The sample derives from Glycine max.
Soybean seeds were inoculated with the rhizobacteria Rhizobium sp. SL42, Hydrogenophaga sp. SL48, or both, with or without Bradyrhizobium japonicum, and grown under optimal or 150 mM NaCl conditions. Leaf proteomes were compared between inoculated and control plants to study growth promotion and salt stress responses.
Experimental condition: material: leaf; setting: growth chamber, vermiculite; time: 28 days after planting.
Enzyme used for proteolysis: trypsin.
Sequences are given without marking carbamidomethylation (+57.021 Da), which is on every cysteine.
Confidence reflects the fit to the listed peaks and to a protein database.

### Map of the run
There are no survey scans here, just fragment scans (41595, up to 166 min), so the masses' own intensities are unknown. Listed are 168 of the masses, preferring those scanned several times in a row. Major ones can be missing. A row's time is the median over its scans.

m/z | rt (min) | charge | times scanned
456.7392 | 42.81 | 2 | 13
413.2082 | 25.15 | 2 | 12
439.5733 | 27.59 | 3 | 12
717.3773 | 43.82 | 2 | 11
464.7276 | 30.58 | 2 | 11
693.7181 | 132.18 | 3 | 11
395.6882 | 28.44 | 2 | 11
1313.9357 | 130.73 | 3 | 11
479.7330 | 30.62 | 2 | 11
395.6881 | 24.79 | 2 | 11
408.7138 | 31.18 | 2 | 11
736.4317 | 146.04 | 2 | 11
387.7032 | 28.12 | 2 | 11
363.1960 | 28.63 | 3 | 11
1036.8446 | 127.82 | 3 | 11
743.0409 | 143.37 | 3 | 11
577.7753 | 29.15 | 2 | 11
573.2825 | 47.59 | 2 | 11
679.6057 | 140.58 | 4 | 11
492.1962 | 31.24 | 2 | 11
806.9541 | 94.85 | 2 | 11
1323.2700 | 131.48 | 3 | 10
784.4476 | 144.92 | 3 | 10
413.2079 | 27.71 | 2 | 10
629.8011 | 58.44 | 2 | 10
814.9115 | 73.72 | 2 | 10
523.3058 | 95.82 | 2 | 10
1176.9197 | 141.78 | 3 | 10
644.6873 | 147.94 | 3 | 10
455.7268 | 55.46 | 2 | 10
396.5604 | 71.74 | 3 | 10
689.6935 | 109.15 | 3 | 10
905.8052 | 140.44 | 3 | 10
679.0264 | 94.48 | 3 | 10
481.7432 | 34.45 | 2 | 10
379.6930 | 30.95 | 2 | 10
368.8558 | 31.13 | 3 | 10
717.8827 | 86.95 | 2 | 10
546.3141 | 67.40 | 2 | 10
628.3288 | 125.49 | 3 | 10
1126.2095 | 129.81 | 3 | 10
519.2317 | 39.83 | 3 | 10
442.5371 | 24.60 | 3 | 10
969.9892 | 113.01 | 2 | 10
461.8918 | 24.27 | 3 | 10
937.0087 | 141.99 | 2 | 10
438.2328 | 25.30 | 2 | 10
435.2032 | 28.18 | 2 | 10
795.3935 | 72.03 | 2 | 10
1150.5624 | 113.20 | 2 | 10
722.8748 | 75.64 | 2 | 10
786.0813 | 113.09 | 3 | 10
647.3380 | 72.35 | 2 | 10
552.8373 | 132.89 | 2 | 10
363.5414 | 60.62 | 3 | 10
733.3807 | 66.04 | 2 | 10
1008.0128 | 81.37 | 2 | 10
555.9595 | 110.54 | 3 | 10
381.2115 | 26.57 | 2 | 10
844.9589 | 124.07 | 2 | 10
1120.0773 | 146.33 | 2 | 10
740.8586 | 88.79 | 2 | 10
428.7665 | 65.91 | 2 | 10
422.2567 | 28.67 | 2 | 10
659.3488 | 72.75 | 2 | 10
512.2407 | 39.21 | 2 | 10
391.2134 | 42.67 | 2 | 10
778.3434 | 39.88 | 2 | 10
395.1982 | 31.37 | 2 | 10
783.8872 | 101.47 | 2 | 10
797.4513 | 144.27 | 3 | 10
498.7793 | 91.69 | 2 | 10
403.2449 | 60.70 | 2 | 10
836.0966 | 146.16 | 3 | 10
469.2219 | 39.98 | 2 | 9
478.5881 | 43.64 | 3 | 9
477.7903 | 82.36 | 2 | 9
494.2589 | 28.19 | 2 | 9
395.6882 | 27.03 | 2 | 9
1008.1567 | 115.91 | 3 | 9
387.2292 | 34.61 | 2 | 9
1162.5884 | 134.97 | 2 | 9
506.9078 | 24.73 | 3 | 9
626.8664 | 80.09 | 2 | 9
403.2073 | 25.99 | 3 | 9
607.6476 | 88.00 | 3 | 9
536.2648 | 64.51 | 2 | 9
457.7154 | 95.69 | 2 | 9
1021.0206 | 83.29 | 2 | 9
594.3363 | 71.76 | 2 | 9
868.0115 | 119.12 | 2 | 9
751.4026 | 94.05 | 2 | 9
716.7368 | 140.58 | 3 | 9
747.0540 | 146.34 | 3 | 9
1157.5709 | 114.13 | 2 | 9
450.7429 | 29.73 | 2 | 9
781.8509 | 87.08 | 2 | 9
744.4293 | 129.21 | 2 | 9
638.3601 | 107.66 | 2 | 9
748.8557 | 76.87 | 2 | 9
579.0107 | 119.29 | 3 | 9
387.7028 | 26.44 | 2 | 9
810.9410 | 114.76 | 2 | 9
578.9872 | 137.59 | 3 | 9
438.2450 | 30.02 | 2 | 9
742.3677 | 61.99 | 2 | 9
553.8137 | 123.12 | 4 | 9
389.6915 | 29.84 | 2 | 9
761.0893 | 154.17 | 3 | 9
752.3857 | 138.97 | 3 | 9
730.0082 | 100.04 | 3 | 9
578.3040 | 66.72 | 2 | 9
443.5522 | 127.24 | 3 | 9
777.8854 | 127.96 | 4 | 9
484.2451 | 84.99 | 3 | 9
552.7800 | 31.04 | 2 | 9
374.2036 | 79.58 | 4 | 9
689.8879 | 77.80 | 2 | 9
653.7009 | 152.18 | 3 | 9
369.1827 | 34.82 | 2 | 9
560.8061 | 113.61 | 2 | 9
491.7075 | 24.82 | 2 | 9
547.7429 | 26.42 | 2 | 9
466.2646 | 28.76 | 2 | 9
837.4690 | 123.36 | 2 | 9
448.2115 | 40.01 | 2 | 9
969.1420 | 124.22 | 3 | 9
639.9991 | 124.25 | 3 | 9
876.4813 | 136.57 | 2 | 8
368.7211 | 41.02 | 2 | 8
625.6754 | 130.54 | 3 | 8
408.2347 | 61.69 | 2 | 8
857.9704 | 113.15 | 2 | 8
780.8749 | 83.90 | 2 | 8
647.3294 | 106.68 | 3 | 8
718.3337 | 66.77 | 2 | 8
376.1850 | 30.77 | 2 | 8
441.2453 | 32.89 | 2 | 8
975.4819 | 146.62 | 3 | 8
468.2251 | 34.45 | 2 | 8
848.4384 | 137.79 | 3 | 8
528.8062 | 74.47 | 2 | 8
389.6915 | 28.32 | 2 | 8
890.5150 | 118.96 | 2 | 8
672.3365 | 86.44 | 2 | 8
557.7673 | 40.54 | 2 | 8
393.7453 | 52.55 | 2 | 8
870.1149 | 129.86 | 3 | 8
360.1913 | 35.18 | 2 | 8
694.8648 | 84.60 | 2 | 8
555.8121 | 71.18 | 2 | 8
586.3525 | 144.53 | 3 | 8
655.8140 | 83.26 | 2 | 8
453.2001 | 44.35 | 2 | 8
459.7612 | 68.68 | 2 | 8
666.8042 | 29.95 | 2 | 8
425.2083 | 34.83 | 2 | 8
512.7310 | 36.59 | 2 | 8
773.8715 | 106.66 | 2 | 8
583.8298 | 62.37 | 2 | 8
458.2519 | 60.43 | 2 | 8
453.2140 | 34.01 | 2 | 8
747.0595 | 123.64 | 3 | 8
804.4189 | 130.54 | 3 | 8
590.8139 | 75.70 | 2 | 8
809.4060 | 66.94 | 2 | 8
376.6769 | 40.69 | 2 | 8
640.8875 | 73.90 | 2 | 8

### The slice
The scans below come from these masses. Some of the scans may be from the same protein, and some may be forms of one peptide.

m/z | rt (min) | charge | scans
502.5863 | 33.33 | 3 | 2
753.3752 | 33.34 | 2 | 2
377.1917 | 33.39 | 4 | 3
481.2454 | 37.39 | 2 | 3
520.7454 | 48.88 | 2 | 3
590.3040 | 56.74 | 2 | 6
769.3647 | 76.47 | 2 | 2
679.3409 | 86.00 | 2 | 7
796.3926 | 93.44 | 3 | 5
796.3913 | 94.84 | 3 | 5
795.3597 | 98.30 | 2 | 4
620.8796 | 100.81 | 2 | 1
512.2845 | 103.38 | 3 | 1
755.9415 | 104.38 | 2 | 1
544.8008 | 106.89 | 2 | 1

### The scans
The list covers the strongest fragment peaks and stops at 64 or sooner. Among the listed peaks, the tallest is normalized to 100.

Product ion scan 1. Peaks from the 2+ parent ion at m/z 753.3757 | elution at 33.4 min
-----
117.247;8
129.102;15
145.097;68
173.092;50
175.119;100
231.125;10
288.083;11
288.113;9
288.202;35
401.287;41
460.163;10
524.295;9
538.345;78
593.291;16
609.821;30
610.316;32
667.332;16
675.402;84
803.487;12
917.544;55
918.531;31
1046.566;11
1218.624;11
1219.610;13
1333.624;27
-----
Top hit: TADGDEGGKHHIIR (prob. 0.99)
Assignments: y1 (175.119), y2 (288.202), y3 (401.287), y4 (538.345), y5 (675.402), y6 (803.487), y8 (917.544), y9 (1046.566), y11 (1218.624), y11^2+ (609.821), y12^2+ (667.332), b2 (173.092), b5 (460.163), a2 (145.097), internal-DGD (288.083)

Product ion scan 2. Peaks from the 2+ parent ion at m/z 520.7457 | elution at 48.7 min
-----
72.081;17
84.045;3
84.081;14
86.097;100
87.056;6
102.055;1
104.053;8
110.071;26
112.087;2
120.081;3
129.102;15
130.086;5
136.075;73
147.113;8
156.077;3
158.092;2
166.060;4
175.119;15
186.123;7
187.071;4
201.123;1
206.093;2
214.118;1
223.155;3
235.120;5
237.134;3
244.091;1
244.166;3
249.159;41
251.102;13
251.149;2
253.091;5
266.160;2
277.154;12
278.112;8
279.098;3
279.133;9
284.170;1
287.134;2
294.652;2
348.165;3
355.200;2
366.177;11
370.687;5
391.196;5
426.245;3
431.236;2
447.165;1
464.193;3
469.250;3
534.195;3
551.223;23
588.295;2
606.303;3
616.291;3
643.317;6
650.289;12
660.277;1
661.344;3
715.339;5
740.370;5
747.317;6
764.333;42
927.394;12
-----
Top hit: IYNVSCER (prob. 0.99)
Assignments: y1 (175.119), y3 (464.193), y4 (551.223), y5 (650.289), y6 (764.333), y7 (927.394), b2 (277.154), b3 (391.196), y1-NH3 (158.092), y2-NH3 (287.134), y3-NH3 (447.165), y4-NH3 (534.195), y6-NH3 (747.317), a2 (249.159), internal-NV-CO (186.123), internal-NV (214.118), internal-YN (278.112), immonium V (72.081), immonium E-H2O (84.045), immonium L/I (86.097), immonium N (87.056), immonium E (102.055), immonium R-NH3 (112.087), immonium Y (136.075)

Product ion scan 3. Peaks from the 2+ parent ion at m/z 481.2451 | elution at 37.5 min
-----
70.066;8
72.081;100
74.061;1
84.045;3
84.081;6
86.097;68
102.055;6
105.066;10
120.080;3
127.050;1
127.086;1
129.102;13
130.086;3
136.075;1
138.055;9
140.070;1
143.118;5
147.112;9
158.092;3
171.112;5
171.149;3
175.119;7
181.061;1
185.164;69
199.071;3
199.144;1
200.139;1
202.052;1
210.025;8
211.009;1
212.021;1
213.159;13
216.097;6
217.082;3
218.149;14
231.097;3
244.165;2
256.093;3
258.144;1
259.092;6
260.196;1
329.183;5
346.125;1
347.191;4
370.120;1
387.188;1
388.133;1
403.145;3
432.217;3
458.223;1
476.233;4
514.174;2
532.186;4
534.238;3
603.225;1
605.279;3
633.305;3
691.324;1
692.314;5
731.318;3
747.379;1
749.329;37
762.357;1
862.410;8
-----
Top hit: VLGSEEEAK (prob. 0.99)
Assignments: y1 (147.112), y2 (218.149), y3 (347.191), y4 (476.233), y5 (605.279), y6 (692.314), y7 (749.329), y8 (862.410), b2 (213.159), y1-H2O (129.102), y1-NH3 (130.086), y2-H2O (200.139), y3-H2O (329.183), y4-H2O (458.223), y7-H2O (731.318), a2 (185.164), internal-LG-CO (143.118), internal-LG (171.112), internal-SE-H2O (199.071), internal-SE (217.082), internal-EE-CO (231.097), internal-LGS (258.144), internal-EE (259.092), internal-SEE (346.125), internal-LGSE (387.188), internal-EEE (388.133), internal-GSEE (403.145), immonium V (72.081), immonium E-H2O (84.045), immonium K-NH3 (84.081), immonium L/I (86.097), immonium E (102.055)

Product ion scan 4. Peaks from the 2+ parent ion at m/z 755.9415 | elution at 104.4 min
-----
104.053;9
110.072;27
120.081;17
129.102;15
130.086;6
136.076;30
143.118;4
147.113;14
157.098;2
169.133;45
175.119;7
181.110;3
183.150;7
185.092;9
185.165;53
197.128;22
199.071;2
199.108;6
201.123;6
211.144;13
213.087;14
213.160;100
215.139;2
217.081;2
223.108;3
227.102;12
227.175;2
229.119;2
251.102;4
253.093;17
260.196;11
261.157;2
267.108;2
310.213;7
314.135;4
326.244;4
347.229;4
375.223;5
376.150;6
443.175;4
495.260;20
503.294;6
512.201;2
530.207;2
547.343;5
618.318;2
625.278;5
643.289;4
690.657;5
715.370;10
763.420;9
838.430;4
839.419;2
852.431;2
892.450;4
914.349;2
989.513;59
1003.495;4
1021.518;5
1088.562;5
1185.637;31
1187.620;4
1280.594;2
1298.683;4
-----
Top hit: IVIPVPESESLSLK (prob. 0.99)
Assignments: y1 (147.113), y2 (260.196), y3 (347.229), y5 (547.343), y7 (763.420), y8 (892.450), y9 (989.513), y9^2+ (495.260), y11 (1185.637), b2 (213.160), b3 (326.244), y1-H2O (129.102), y1-NH3 (130.086), a2 (185.165), internal-PV-CO (169.133), internal-IP-CO (183.150), internal-PV (197.128), internal-ES-H2O (199.071), internal-PE-CO (199.108), internal-SL (201.123), internal-IP (211.144), internal-ES (217.081), internal-PE (227.102), internal-VIP (310.213), internal-PES (314.135), internal-PESE (443.175), internal-PESES (530.207), internal-PESESL (643.289)

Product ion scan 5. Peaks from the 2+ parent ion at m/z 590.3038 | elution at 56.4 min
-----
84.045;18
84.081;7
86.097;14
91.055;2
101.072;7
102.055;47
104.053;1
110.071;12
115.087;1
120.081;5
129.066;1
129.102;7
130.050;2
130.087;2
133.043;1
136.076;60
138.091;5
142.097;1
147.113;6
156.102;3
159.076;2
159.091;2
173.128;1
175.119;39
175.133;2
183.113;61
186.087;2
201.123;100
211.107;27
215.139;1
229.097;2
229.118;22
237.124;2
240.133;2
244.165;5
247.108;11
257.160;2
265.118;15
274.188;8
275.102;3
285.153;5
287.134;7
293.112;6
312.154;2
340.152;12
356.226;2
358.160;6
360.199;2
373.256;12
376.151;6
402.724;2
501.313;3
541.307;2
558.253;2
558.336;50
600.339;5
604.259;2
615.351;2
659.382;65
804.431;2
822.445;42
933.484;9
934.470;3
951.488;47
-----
Top hit: EVEYTGQVVR (prob. 0.99)
Assignments: y1 (175.119), y2 (274.188), y3 (373.256), y4 (501.313), y5 (558.336), y6 (659.382), y7 (822.445), y8 (951.488), b2 (229.118), b3 (358.160), y2-NH3 (257.160), y3-NH3 (356.226), y5-NH3 (541.307), y7-H2O (804.431), y7-H2O^2+ (402.724), y8-H2O (933.484), y8-NH3 (934.470), b2-H2O (211.107), b3-H2O (340.152), b5-H2O (604.259), a1 (102.055), a2 (201.123), internal-TG (159.076), internal-GQ (186.087), internal-YT-CO (237.124), internal-YT-H2O (247.108), internal-YT (265.118), internal-EY-H2O (275.102), internal-GQV (285.153), internal-TGQ (287.134), internal-EY (293.112), immonium E-H2O (84.045), immonium Q (101.072), immonium Y (136.076)

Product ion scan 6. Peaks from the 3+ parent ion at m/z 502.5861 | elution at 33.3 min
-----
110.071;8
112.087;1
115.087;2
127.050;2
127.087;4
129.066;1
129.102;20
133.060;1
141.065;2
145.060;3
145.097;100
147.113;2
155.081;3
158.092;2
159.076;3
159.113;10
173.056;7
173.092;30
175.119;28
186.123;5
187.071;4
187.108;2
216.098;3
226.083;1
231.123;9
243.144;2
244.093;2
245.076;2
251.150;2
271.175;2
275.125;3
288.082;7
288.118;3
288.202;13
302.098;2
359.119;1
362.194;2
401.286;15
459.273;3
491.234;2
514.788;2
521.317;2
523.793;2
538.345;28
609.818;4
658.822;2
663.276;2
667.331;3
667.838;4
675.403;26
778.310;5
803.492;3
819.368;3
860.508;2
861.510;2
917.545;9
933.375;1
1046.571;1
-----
Same neutral mass as scan 1, in a different charge state and at about the same time. Shared peaks include that scan's y2, y3, y4, y5, y6, y8, y11^2+ and y12^2+.
Top hit: TADGDEGGKHHIIR (prob. 0.99)
Assignments: y1 (175.119), y2 (288.202), y3 (401.286), y4 (538.345), y5 (675.403), y6 (803.492), y8 (917.545), y8^2+ (459.273), y9^2+ (523.793), y11^2+ (609.818), y12^2+ (667.331), b2 (173.092), b3 (288.118), y1-NH3 (158.092), y2-NH3 (271.175), y4-NH3 (521.317), y9-H2O^2+ (514.788), y12-NH3^2+ (658.822), b2-H2O (155.081), a2 (145.097), internal-DG-CO (145.060), internal-AD-CO (159.076), internal-DG (173.056), internal-GK (186.123), internal-AD (187.071), internal-GGK (243.144), internal-ADG (244.093), internal-DE (245.076), internal-HI (251.150), internal-HH (275.125), internal-DGD (288.082), internal-GDE (302.098), internal-ADGD (359.119), immonium H (110.071), immonium R-NH3 (112.087), y12^2+ iso1 (667.838)

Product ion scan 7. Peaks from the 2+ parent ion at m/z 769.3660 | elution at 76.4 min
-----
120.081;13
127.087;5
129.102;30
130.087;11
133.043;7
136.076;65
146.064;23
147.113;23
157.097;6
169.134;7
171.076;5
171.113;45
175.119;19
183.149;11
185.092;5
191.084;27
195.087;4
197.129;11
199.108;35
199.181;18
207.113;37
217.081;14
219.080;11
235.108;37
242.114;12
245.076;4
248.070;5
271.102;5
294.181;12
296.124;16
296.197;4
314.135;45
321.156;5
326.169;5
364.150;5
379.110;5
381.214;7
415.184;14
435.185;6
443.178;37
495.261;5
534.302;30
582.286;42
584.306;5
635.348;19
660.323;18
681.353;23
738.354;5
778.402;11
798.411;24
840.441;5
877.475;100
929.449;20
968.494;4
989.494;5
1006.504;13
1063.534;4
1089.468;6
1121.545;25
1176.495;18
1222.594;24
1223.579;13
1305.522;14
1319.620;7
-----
Top hit: MSPTDEPVVSNSFK (prob. 0.99)
Assignments: y1 (147.113), y2 (294.181), y3 (381.214), y4 (495.261), y5 (582.286), y6 (681.353), y8 (877.475), y9 (1006.504), y10 (1121.545), y11 (1222.594), y12^2+ (660.323), b2 (219.080), y1-H2O (129.102), y1-NH3 (130.087), y9-NH3 (989.494), a2 (191.084), internal-PTD-H2O (296.124), internal-PVV (296.197), internal-PTD (314.135), internal-EPV (326.169), internal-PTDE (443.178), internal-PVVSNS (584.306), immonium F (120.081)
Likely interfering peptide: YAESCMYTPVYR [z=2] - y1 (175.119), b2 (235.108), b3 (364.150), y4 (534.302), y5 (635.348), y6 (798.411), y7 (929.449)

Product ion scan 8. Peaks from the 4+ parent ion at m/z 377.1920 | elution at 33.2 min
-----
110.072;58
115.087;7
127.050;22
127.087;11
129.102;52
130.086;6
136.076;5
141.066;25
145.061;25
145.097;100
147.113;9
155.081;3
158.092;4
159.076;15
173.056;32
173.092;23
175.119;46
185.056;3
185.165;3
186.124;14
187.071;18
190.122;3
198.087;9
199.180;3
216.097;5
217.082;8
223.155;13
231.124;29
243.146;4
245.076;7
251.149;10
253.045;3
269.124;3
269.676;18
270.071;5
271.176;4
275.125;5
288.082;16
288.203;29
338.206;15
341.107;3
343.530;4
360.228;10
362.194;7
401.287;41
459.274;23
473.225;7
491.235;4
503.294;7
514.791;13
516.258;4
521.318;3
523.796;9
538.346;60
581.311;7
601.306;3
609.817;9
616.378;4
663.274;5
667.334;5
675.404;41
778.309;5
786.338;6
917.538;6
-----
Same neutral mass as scan 1, in a different charge state and at about the same time. Shared peaks include scan 1's y1, y2, y3, y4, y5, y8, y11^2+ and y12^2+.
Top hit: TADGDEGGKHHIIR (prob. 0.99)
Assignments: y1 (175.119), y2 (288.203), y3 (401.287), y4 (538.346), y4^2+ (269.676), y5 (675.404), y5^2+ (338.206), y8 (917.538), y8^2+ (459.274), y9^2+ (523.796), y10^2+ (581.311), y11^2+ (609.817), y12^2+ (667.334), b2 (173.092), y1-NH3 (158.092), y2-NH3 (271.176), y4-NH3 (521.318), y9-H2O^2+ (514.791), y11-NH3^2+ (601.306), b2-H2O (155.081), a2 (145.097), internal-DG-CO (145.061), internal-AD-CO (159.076), internal-DG (173.056), internal-GK (186.124), internal-AD (187.071), internal-DE-CO (217.082), internal-HI-CO (223.155), internal-GGK (243.146), internal-DE (245.076), internal-HI (251.149), internal-HH (275.125), internal-DGD (288.082), immonium H (110.072)

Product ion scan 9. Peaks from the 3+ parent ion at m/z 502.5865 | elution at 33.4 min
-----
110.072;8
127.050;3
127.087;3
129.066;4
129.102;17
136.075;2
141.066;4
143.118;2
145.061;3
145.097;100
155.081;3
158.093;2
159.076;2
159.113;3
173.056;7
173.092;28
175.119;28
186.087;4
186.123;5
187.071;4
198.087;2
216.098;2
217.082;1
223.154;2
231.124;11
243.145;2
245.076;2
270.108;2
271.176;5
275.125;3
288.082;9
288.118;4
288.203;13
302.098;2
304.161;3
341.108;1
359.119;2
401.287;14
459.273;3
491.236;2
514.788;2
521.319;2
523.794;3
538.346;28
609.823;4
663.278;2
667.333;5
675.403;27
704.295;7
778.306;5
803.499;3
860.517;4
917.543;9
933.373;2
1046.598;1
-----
Same neutral mass as scan 1, in a different charge state and at about the same time. Shared peaks include scan 1's y2, y3, y4, y5, y6, y8, y11^2+ and y12^2+.
Top hit: TADGDEGGKHHIIR (prob. 0.99)
Assignments: y1 (175.119), y2 (288.203), y3 (401.287), y4 (538.346), y5 (675.403), y6 (803.499), y7 (860.517), y8 (917.543), y8^2+ (459.273), y9^2+ (523.794), y11^2+ (609.823), y12^2+ (667.333), b2 (173.092), b3 (288.118), y1-NH3 (158.093), y2-NH3 (271.176), y4-NH3 (521.319), y9-H2O^2+ (514.788), b2-H2O (155.081), b3-H2O (270.108), a2 (145.097), internal-DG-CO (145.061), internal-AD-CO (159.076), internal-DG (173.056), internal-GK (186.123), internal-AD (187.071), internal-DE-CO (217.082), internal-GGK (243.145), internal-DE (245.076), internal-HH (275.125), internal-DGD (288.082), internal-GDE (302.098), internal-ADGD (359.119), immonium H (110.072)

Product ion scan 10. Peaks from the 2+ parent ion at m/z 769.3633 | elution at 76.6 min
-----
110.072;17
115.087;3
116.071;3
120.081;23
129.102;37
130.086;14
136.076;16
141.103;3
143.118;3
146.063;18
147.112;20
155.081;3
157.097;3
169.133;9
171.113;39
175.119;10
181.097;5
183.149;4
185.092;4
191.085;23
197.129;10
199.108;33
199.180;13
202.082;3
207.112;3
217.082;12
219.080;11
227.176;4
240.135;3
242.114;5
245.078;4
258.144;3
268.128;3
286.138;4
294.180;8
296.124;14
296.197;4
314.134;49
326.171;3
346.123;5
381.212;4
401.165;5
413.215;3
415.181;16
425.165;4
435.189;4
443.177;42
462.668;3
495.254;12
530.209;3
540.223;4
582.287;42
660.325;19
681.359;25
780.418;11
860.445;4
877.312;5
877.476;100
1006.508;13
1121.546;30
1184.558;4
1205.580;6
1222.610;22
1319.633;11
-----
Same precursor as scan 7 and at about the same time. Shared peaks include that scan's y3, y4, y5, y6, y8, y9, y10 and y12^2+.
Top hit: MSPTDEPVVSNSFK (prob. 0.99)
Assignments: y1 (147.112), y2 (294.180), y3 (381.212), y4 (495.254), y5 (582.287), y6 (681.359), y7 (780.418), y8 (877.476), y9 (1006.508), y10 (1121.546), y12 (1319.633), y12^2+ (660.325), b2 (219.080), y1-H2O (129.102), y1-NH3 (130.086), y8-NH3 (860.445), a2 (191.085), internal-SP-CO (157.097), internal-PV-CO (169.133), internal-PT-CO (171.113), internal-PT-H2O (181.097), internal-SP (185.092), internal-PV (197.129), internal-PT (199.108), internal-SN (202.082), internal-TD (217.082), internal-DE (245.078), internal-SPT-H2O (268.128), internal-SPT (286.138), internal-PTD-H2O (296.124), internal-PVV (296.197), internal-PTD (314.134), internal-EPV (326.171), internal-TDE (346.123), internal-SPTD (401.165), internal-PTDE (443.177), immonium F (120.081)

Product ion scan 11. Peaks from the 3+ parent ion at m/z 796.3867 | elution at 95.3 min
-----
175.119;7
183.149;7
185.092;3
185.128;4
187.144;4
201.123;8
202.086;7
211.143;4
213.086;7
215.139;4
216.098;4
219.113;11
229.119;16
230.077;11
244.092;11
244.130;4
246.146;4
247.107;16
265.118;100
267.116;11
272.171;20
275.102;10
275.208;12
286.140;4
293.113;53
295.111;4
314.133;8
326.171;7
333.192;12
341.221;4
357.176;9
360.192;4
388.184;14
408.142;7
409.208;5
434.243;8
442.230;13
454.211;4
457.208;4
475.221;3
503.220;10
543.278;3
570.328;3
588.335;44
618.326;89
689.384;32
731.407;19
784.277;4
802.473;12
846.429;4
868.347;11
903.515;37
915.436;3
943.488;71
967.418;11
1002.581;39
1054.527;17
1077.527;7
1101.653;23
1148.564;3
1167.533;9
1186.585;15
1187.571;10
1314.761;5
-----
Top hit: YEDNFDSTTNVVVTITPTDKK (prob. 0.90)
Assignments: y2 (275.208), y4^2+ (246.146), y5 (588.335), y6 (689.384), y7 (802.473), y8 (903.515), y9 (1002.581), y10 (1101.653), y12 (1314.761), b2 (293.113), b3 (408.142), b6 (784.277), y5-H2O (570.328), b2-H2O (275.102), a2 (265.118), internal-TI-CO (187.144), internal-VT (201.123), internal-TI (215.139), internal-TN (216.098), internal-DN (230.077), internal-DK (244.130), internal-PTD (314.133), internal-PTDK (442.230)

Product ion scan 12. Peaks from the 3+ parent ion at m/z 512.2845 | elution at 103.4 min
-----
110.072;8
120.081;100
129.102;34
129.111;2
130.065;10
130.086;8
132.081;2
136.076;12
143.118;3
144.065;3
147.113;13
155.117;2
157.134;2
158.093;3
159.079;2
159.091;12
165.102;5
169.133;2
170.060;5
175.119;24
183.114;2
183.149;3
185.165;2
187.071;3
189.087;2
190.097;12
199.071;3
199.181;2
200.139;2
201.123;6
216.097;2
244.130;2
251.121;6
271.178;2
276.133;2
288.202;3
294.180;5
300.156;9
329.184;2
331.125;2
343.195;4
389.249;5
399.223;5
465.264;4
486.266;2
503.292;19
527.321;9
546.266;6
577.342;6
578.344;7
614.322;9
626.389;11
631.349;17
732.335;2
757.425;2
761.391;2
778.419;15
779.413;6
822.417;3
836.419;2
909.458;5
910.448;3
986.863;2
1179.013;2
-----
Top hit: VKDALVMFQNTLR (prob. 0.99)
Assignments: y1 (175.119), y2 (288.202), y3 (389.249), y4 (503.292), y5 (631.349), y6 (778.419), y7 (909.458), b3 (343.195), b5 (527.321), b6 (626.389), b7 (757.425), y1-NH3 (158.093), y2-NH3 (271.178), y4-NH3 (486.266), y5-NH3 (614.322), y6-NH3 (761.391), internal-DA (187.071), internal-NT (216.097), internal-KD (244.130), internal-FQ (276.133), internal-DAL (300.156), internal-DALV (399.223), immonium F (120.081)

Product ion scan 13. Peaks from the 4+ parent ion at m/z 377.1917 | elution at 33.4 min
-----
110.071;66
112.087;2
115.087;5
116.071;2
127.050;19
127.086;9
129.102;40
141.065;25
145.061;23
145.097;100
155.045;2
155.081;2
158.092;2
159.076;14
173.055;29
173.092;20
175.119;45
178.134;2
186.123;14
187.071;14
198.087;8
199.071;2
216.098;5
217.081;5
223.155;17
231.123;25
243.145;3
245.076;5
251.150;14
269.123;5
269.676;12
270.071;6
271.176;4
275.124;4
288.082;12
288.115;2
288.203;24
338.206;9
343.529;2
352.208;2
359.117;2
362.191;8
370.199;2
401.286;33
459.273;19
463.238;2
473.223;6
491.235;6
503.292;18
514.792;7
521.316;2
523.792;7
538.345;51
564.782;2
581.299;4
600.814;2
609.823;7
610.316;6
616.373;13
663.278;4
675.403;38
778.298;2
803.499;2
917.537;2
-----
Same neutral mass as scan 9, at another charge and at about the same time. The peaks in common include that scan's y3, y4, y5, y6, y8, y8^2+, y9^2+ and y11^2+.
Top hit: TADGDEGGKHHIIR (prob. 0.99)
Assignments: y1 (175.119), y2 (288.203), y3 (401.286), y4 (538.345), y4^2+ (269.676), y5 (675.403), y5^2+ (338.206), y6 (803.499), y8 (917.537), y8^2+ (459.273), y9^2+ (523.792), y11^2+ (609.823), b2 (173.092), b3 (288.115), y1-NH3 (158.092), y2-NH3 (271.176), y4-NH3 (521.316), y9-H2O^2+ (514.792), y11-H2O^2+ (600.814), b2-H2O (155.081), a2 (145.097), internal-DG-CO (145.061), internal-AD-CO (159.076), internal-DG (173.055), internal-GK (186.123), internal-AD (187.071), internal-DE-CO (217.081), internal-HI-CO (223.155), internal-GGK (243.145), internal-DE (245.076), internal-HI (251.150), internal-HH (275.124), internal-DGD (288.082), internal-ADGD (359.117), immonium H (110.071), immonium R-NH3 (112.087)

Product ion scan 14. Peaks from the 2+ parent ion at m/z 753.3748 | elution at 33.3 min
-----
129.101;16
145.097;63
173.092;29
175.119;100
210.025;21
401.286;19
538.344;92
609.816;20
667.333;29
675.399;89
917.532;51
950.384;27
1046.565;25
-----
The same neutral mass as scan 6, at another charge and at about the same time. Shared peaks include that scan's b2, y1, y3, y4, y5, y8, y11^2+ and y12^2+.
Top hit: TADGDEGGKHHIIR (prob. 0.99)
Assignments: y1 (175.119), y3 (401.286), y4 (538.344), y5 (675.399), y8 (917.532), y9 (1046.565), y11^2+ (609.816), y12^2+ (667.333), b2 (173.092), b10-H2O (950.384), a2 (145.097)

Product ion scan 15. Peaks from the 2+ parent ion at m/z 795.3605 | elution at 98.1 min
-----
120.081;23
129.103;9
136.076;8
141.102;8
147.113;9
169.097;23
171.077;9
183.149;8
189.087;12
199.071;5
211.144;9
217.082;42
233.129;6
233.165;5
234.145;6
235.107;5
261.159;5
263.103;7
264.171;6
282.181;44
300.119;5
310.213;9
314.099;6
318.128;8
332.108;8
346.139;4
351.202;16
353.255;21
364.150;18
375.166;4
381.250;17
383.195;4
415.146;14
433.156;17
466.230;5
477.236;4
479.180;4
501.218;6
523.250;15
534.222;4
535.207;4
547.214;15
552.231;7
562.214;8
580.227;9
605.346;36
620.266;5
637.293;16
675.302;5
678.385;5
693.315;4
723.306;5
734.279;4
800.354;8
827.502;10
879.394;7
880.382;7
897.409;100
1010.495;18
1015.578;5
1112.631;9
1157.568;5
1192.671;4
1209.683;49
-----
Top hit: TDTDFLPYNGDGFK (prob. 0.99)
Assignments: y1 (147.113), y3 (351.202), y4 (466.230), y5 (523.250), y6 (637.293), y7 (800.354), y8 (897.409), y9 (1010.495), y10 (1157.568), b2 (217.082), b3 (318.128), b4 (433.156), b5 (580.227), b6 (693.315), y1-H2O (129.103), y6-NH3 (620.266), y8-H2O (879.394), y8-NH3 (880.382), b2-H2O (199.071), b3-H2O (300.119), b4-H2O (415.146), b5-H2O (562.214), b6-H2O (675.302), a2 (189.087), a5 (552.231), internal-LP-CO (183.149), internal-LP (211.144), internal-FL-CO (233.165), internal-DF-CO (235.107), internal-FL (261.159), internal-DF (263.103), internal-DTD-H2O (314.099), internal-DTD (332.108), internal-TDF-H2O (346.139), internal-TDF (364.150), internal-PYN (375.166), internal-TDFL (477.236), internal-DTDF (479.180), internal-PYNGD (547.214), immonium F (120.081), immonium Y (136.076)
Likely interfering peptide: APLVPPSTPVVNALSK [z=2] - b2 (169.097), y2 (234.145), b3 (282.181), b4 (381.250), y8 (827.502), y10 (1015.578), y11 (1112.631), y12 (1209.683)

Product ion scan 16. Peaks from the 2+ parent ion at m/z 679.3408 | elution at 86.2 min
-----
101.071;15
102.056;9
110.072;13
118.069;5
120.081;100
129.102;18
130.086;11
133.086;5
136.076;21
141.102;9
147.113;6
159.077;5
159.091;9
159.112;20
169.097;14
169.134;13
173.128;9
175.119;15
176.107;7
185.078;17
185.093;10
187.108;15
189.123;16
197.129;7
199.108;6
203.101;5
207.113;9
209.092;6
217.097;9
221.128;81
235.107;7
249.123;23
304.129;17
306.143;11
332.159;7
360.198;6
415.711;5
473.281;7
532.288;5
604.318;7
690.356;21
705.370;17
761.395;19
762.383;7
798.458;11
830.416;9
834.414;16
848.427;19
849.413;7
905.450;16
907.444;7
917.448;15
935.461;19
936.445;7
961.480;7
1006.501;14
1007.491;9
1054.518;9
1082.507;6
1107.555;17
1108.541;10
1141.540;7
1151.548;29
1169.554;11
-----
Top hit: RFVESAASSFSVA (prob. 0.99)
Assignments: y2 (189.123), y11 (1054.518), b4 (532.288), b6 (690.356), b7 (761.395), b8 (848.427), b9 (935.461), b11 (1169.554), b8-H2O (830.416), b8-H2O^2+ (415.711), b9-H2O (917.448), b11-H2O (1151.548), immonium E (102.056), immonium F (120.081)

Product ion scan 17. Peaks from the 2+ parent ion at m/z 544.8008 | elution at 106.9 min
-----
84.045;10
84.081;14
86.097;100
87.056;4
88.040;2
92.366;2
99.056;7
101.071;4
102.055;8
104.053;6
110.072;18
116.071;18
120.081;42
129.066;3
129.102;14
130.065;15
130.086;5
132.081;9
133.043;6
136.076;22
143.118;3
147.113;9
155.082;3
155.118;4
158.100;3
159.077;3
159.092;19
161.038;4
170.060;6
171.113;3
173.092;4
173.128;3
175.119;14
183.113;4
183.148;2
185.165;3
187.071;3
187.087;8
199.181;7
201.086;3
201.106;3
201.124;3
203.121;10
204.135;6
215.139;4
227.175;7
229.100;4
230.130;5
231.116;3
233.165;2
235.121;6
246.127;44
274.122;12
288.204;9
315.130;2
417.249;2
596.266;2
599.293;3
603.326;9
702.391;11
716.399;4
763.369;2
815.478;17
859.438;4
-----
Top hit: CIIVWELR (prob. 0.99)
Assignments: y1 (175.119), y2 (288.204), y3 (417.249), y4 (603.326), y5 (702.391), y6 (815.478), b2 (274.122), a1 (133.043), a2 (246.127), internal-II-CO (199.181), internal-II (227.175), immonium E-H2O (84.045), immonium L/I (86.097), immonium E (102.055), immonium W (159.092)

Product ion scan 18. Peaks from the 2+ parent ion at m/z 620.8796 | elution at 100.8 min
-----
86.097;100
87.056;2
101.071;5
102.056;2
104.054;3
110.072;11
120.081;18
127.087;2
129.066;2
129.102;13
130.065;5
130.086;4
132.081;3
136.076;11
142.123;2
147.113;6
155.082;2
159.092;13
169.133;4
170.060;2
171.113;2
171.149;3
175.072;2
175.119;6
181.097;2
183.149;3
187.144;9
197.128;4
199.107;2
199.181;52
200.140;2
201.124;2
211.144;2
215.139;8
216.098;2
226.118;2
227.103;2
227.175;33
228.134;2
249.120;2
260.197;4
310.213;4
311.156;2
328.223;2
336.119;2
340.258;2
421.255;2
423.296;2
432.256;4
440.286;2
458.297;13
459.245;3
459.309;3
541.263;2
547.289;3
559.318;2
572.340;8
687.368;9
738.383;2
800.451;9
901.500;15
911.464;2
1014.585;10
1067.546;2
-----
Top hit: LLLTIDNPTLK (prob. 0.99)
Assignments: y1 (147.113), y2 (260.197), y4 (458.297), y5 (572.340), y6 (687.368), y7 (800.451), y8 (901.500), y9 (1014.585), b2 (227.175), b3 (340.258), y1-H2O (129.102), y1-NH3 (130.086), y4-H2O (440.286), b4-H2O (423.296), a2 (199.181), internal-PT-CO (171.113), internal-PT-H2O (181.097), internal-LT-CO (187.144), internal-LT-H2O (197.128), internal-PT (199.107), internal-LT (215.139), internal-LLT-H2O (310.213), internal-LLT (328.223), immonium L/I (86.097), immonium N (87.056)

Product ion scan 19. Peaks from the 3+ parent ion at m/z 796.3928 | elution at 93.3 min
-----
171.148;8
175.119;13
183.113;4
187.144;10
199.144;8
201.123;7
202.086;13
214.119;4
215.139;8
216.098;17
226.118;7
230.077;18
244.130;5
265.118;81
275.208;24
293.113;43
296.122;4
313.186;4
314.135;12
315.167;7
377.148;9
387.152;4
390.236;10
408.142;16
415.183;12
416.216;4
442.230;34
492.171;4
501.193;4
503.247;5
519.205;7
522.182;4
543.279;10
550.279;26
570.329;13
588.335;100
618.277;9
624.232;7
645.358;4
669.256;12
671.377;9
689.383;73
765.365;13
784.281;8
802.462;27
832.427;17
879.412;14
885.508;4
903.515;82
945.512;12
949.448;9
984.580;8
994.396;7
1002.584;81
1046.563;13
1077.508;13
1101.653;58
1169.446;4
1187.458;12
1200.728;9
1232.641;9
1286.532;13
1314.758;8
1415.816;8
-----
Same precursor as scan 11, but 2 min earlier. Shared peaks include scan 11's y2, y5, y6, y7, y8, y9, y10 and y12.
Top hit: YEDNFDSTTNVVVTITPTDKK (prob. 0.99)
Assignments: y2 (275.208), y3 (390.236), y5 (588.335), y6 (689.383), y7 (802.462), y8 (903.515), y9 (1002.584), y10 (1101.653), y11 (1200.728), y12 (1314.758), y13 (1415.816), b2 (293.113), b3 (408.142), b4 (522.182), b5 (669.256), b6 (784.281), b10 (1187.458), b11 (1286.532), y5-H2O (570.329), y6-H2O (671.377), y8-H2O (885.508), y9-H2O (984.580), b10-H2O (1169.446), a2 (265.118), internal-VV-CO (171.148), internal-VT-H2O (183.113), internal-TI-CO (187.144), internal-VV (199.144), internal-VT (201.123), internal-NV (214.119), internal-TI (215.139), internal-TN (216.098), internal-DN (230.077), internal-DK (244.130), internal-PTD-H2O (296.122), internal-NVV (313.186), internal-PTD (314.135), internal-TNV (315.167), internal-DNF (377.148), internal-TPTD (415.183), internal-TTNV (416.216), internal-PTDK (442.230), internal-DNFD (492.171)

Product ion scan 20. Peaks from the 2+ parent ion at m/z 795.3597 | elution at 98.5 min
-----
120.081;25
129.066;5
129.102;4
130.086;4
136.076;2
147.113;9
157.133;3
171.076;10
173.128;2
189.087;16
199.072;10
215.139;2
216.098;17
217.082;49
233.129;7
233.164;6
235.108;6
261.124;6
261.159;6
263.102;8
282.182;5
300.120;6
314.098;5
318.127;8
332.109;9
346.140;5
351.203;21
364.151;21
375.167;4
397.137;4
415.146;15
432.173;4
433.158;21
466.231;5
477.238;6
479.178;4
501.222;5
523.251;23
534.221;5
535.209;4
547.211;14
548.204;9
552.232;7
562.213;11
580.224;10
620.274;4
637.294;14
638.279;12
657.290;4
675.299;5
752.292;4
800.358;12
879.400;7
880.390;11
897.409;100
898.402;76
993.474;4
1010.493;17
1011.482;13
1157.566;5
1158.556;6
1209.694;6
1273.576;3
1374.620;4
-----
Same precursor as scan 15 and at about the same time. Recurring here: scan 15's y3, y4, y5, y6, y7, y8, y9 and y10.
Top hit: TDTDFLPYNGDGFK (prob. 0.99)
Assignments: y1 (147.113), y3 (351.203), y4 (466.231), y5 (523.251), y6 (637.294), y7 (800.358), y8 (897.409), y9 (1010.493), y10 (1157.566), b2 (217.082), b3 (318.127), b4 (433.158), b5 (580.224), y1-H2O (129.102), y1-NH3 (130.086), y8-H2O (879.400), y8-NH3 (880.390), y9-NH3 (993.474), b2-H2O (199.072), b3-H2O (300.120), b4-H2O (415.146), b5-H2O (562.213), b6-H2O (675.299), a2 (189.087), a5 (552.232), internal-PY-CO (233.129), internal-FL-CO (233.164), internal-DF-CO (235.108), internal-PY (261.124), internal-FL (261.159), internal-DF (263.102), internal-DTD-H2O (314.098), internal-DTD (332.109), internal-TDF-H2O (346.140), internal-TDF (364.151), internal-PYN (375.167), internal-TDFL (477.238), internal-DTDF (479.178), internal-PYNGD (547.211), immonium F (120.081), immonium Y (136.076)

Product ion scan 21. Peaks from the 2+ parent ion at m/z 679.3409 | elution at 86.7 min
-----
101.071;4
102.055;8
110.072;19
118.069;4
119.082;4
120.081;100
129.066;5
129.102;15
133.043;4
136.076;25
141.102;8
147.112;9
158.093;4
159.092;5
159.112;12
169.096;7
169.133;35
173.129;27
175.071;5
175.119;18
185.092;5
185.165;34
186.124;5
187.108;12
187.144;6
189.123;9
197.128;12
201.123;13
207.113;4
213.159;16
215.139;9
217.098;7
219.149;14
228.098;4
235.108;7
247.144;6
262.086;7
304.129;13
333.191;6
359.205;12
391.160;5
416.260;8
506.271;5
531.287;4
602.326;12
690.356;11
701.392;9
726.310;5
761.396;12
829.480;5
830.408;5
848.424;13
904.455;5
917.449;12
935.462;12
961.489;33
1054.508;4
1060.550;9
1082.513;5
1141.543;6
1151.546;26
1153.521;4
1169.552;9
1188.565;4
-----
Same precursor as scan 16. Shared peaks include that scan's b6, b7, b8, b9, b11, y2 and y11.
Top hit: RFVESAASSFSVA (prob. 0.99)
Assignments: y2 (189.123), y11 (1054.508), b6 (690.356), b7 (761.396), b8 (848.424), b9 (935.462), b10 (1082.513), b11 (1169.552), b8-H2O (830.408), b9-H2O (917.449), b11-H2O (1151.546), immonium E (102.055), immonium F (120.081)
Likely interfering peptide: VIFVTCEDDEKVADIQR [z=3] - y1 (175.119), b2 (213.159), y3 (416.260), y4 (531.287), y5 (602.326), y6 (701.392)

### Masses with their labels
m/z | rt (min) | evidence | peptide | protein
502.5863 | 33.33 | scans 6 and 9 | TADGDEGGKHHIIR | 23 kDa subunit of oxygen evolving system of photosystem II (I1M712)
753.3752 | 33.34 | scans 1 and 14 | TADGDEGGKHHIIR | 23 kDa subunit of oxygen evolving system of photosystem II (I1M712)
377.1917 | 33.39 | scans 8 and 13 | TADGDEGGKHHIIR | 23 kDa subunit of oxygen evolving system of photosystem II (I1M712)
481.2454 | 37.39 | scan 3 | VLGSEEEAK | MORF/ORRM1/DAG-like MORF domain-containing protein (I1LC87)
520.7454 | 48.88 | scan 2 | IYNVSCER | MORF/ORRM1/DAG-like MORF domain-containing protein (I1LC87)
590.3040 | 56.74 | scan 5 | EVEYTGQVVR | 23 kDa subunit of oxygen evolving system of photosystem II (I1M712)
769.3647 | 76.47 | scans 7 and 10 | MSPTDEPVVSNSFK | CRAL-TRIO domain-containing protein (I1LNP2)
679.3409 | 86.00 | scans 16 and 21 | RFVESAASSFSVA | 23 kDa subunit of oxygen evolving system of photosystem II (I1M712)
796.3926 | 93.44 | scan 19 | YEDNFDSTTNVVVTITPTDKK | 23 kDa subunit of oxygen evolving system of photosystem II (I1M712)
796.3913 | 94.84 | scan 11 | YEDNFDSTTNVVVTITPTDKK | 23 kDa subunit of oxygen evolving system of photosystem II (I1M712)
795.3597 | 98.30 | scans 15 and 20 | TDTDFLPYNGDGFK | 23 kDa subunit of oxygen evolving system of photosystem II (I1M712)
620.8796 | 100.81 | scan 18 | LLLTIDNPTLK | CRAL-TRIO domain-containing protein (I1LNP2)
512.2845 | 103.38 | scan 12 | VKDALVMFQNTLR | CRAL-TRIO domain-containing protein (I1LNP2)
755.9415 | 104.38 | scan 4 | IVIPVPESESLSLK | CRAL-TRIO domain-containing protein (I1LNP2)
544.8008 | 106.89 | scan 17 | CIIVWELR | CRAL-TRIO domain-containing protein (I1LNP2)

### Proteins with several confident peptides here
- Scans 1, 5, 6, 8, 9, 11, 13, 14, 15, 16, 19, 20 and 21: 5 peptides of 23 kDa subunit of oxygen evolving system of photosystem II (LOC100784806, I1M712). These scans cover residues 92-105, 117-147, 213-226 and 252-264 of its 264 residues.
- Scans 2 and 3: 2 peptides of MORF/ORRM1/DAG-like MORF domain-containing protein (LOC100795099, I1LC87). These scans cover residues 138-146 and 149-156 of its 264 residues.
- Scans 4, 7, 10, 12, 17 and 18: 5 peptides of CRAL-TRIO domain-containing protein (GLYMA_12G001900, I1LNP2). These scans cover residues 38-51, 109-121, 342-349, 379-392 and 399-409 of its 424 residues.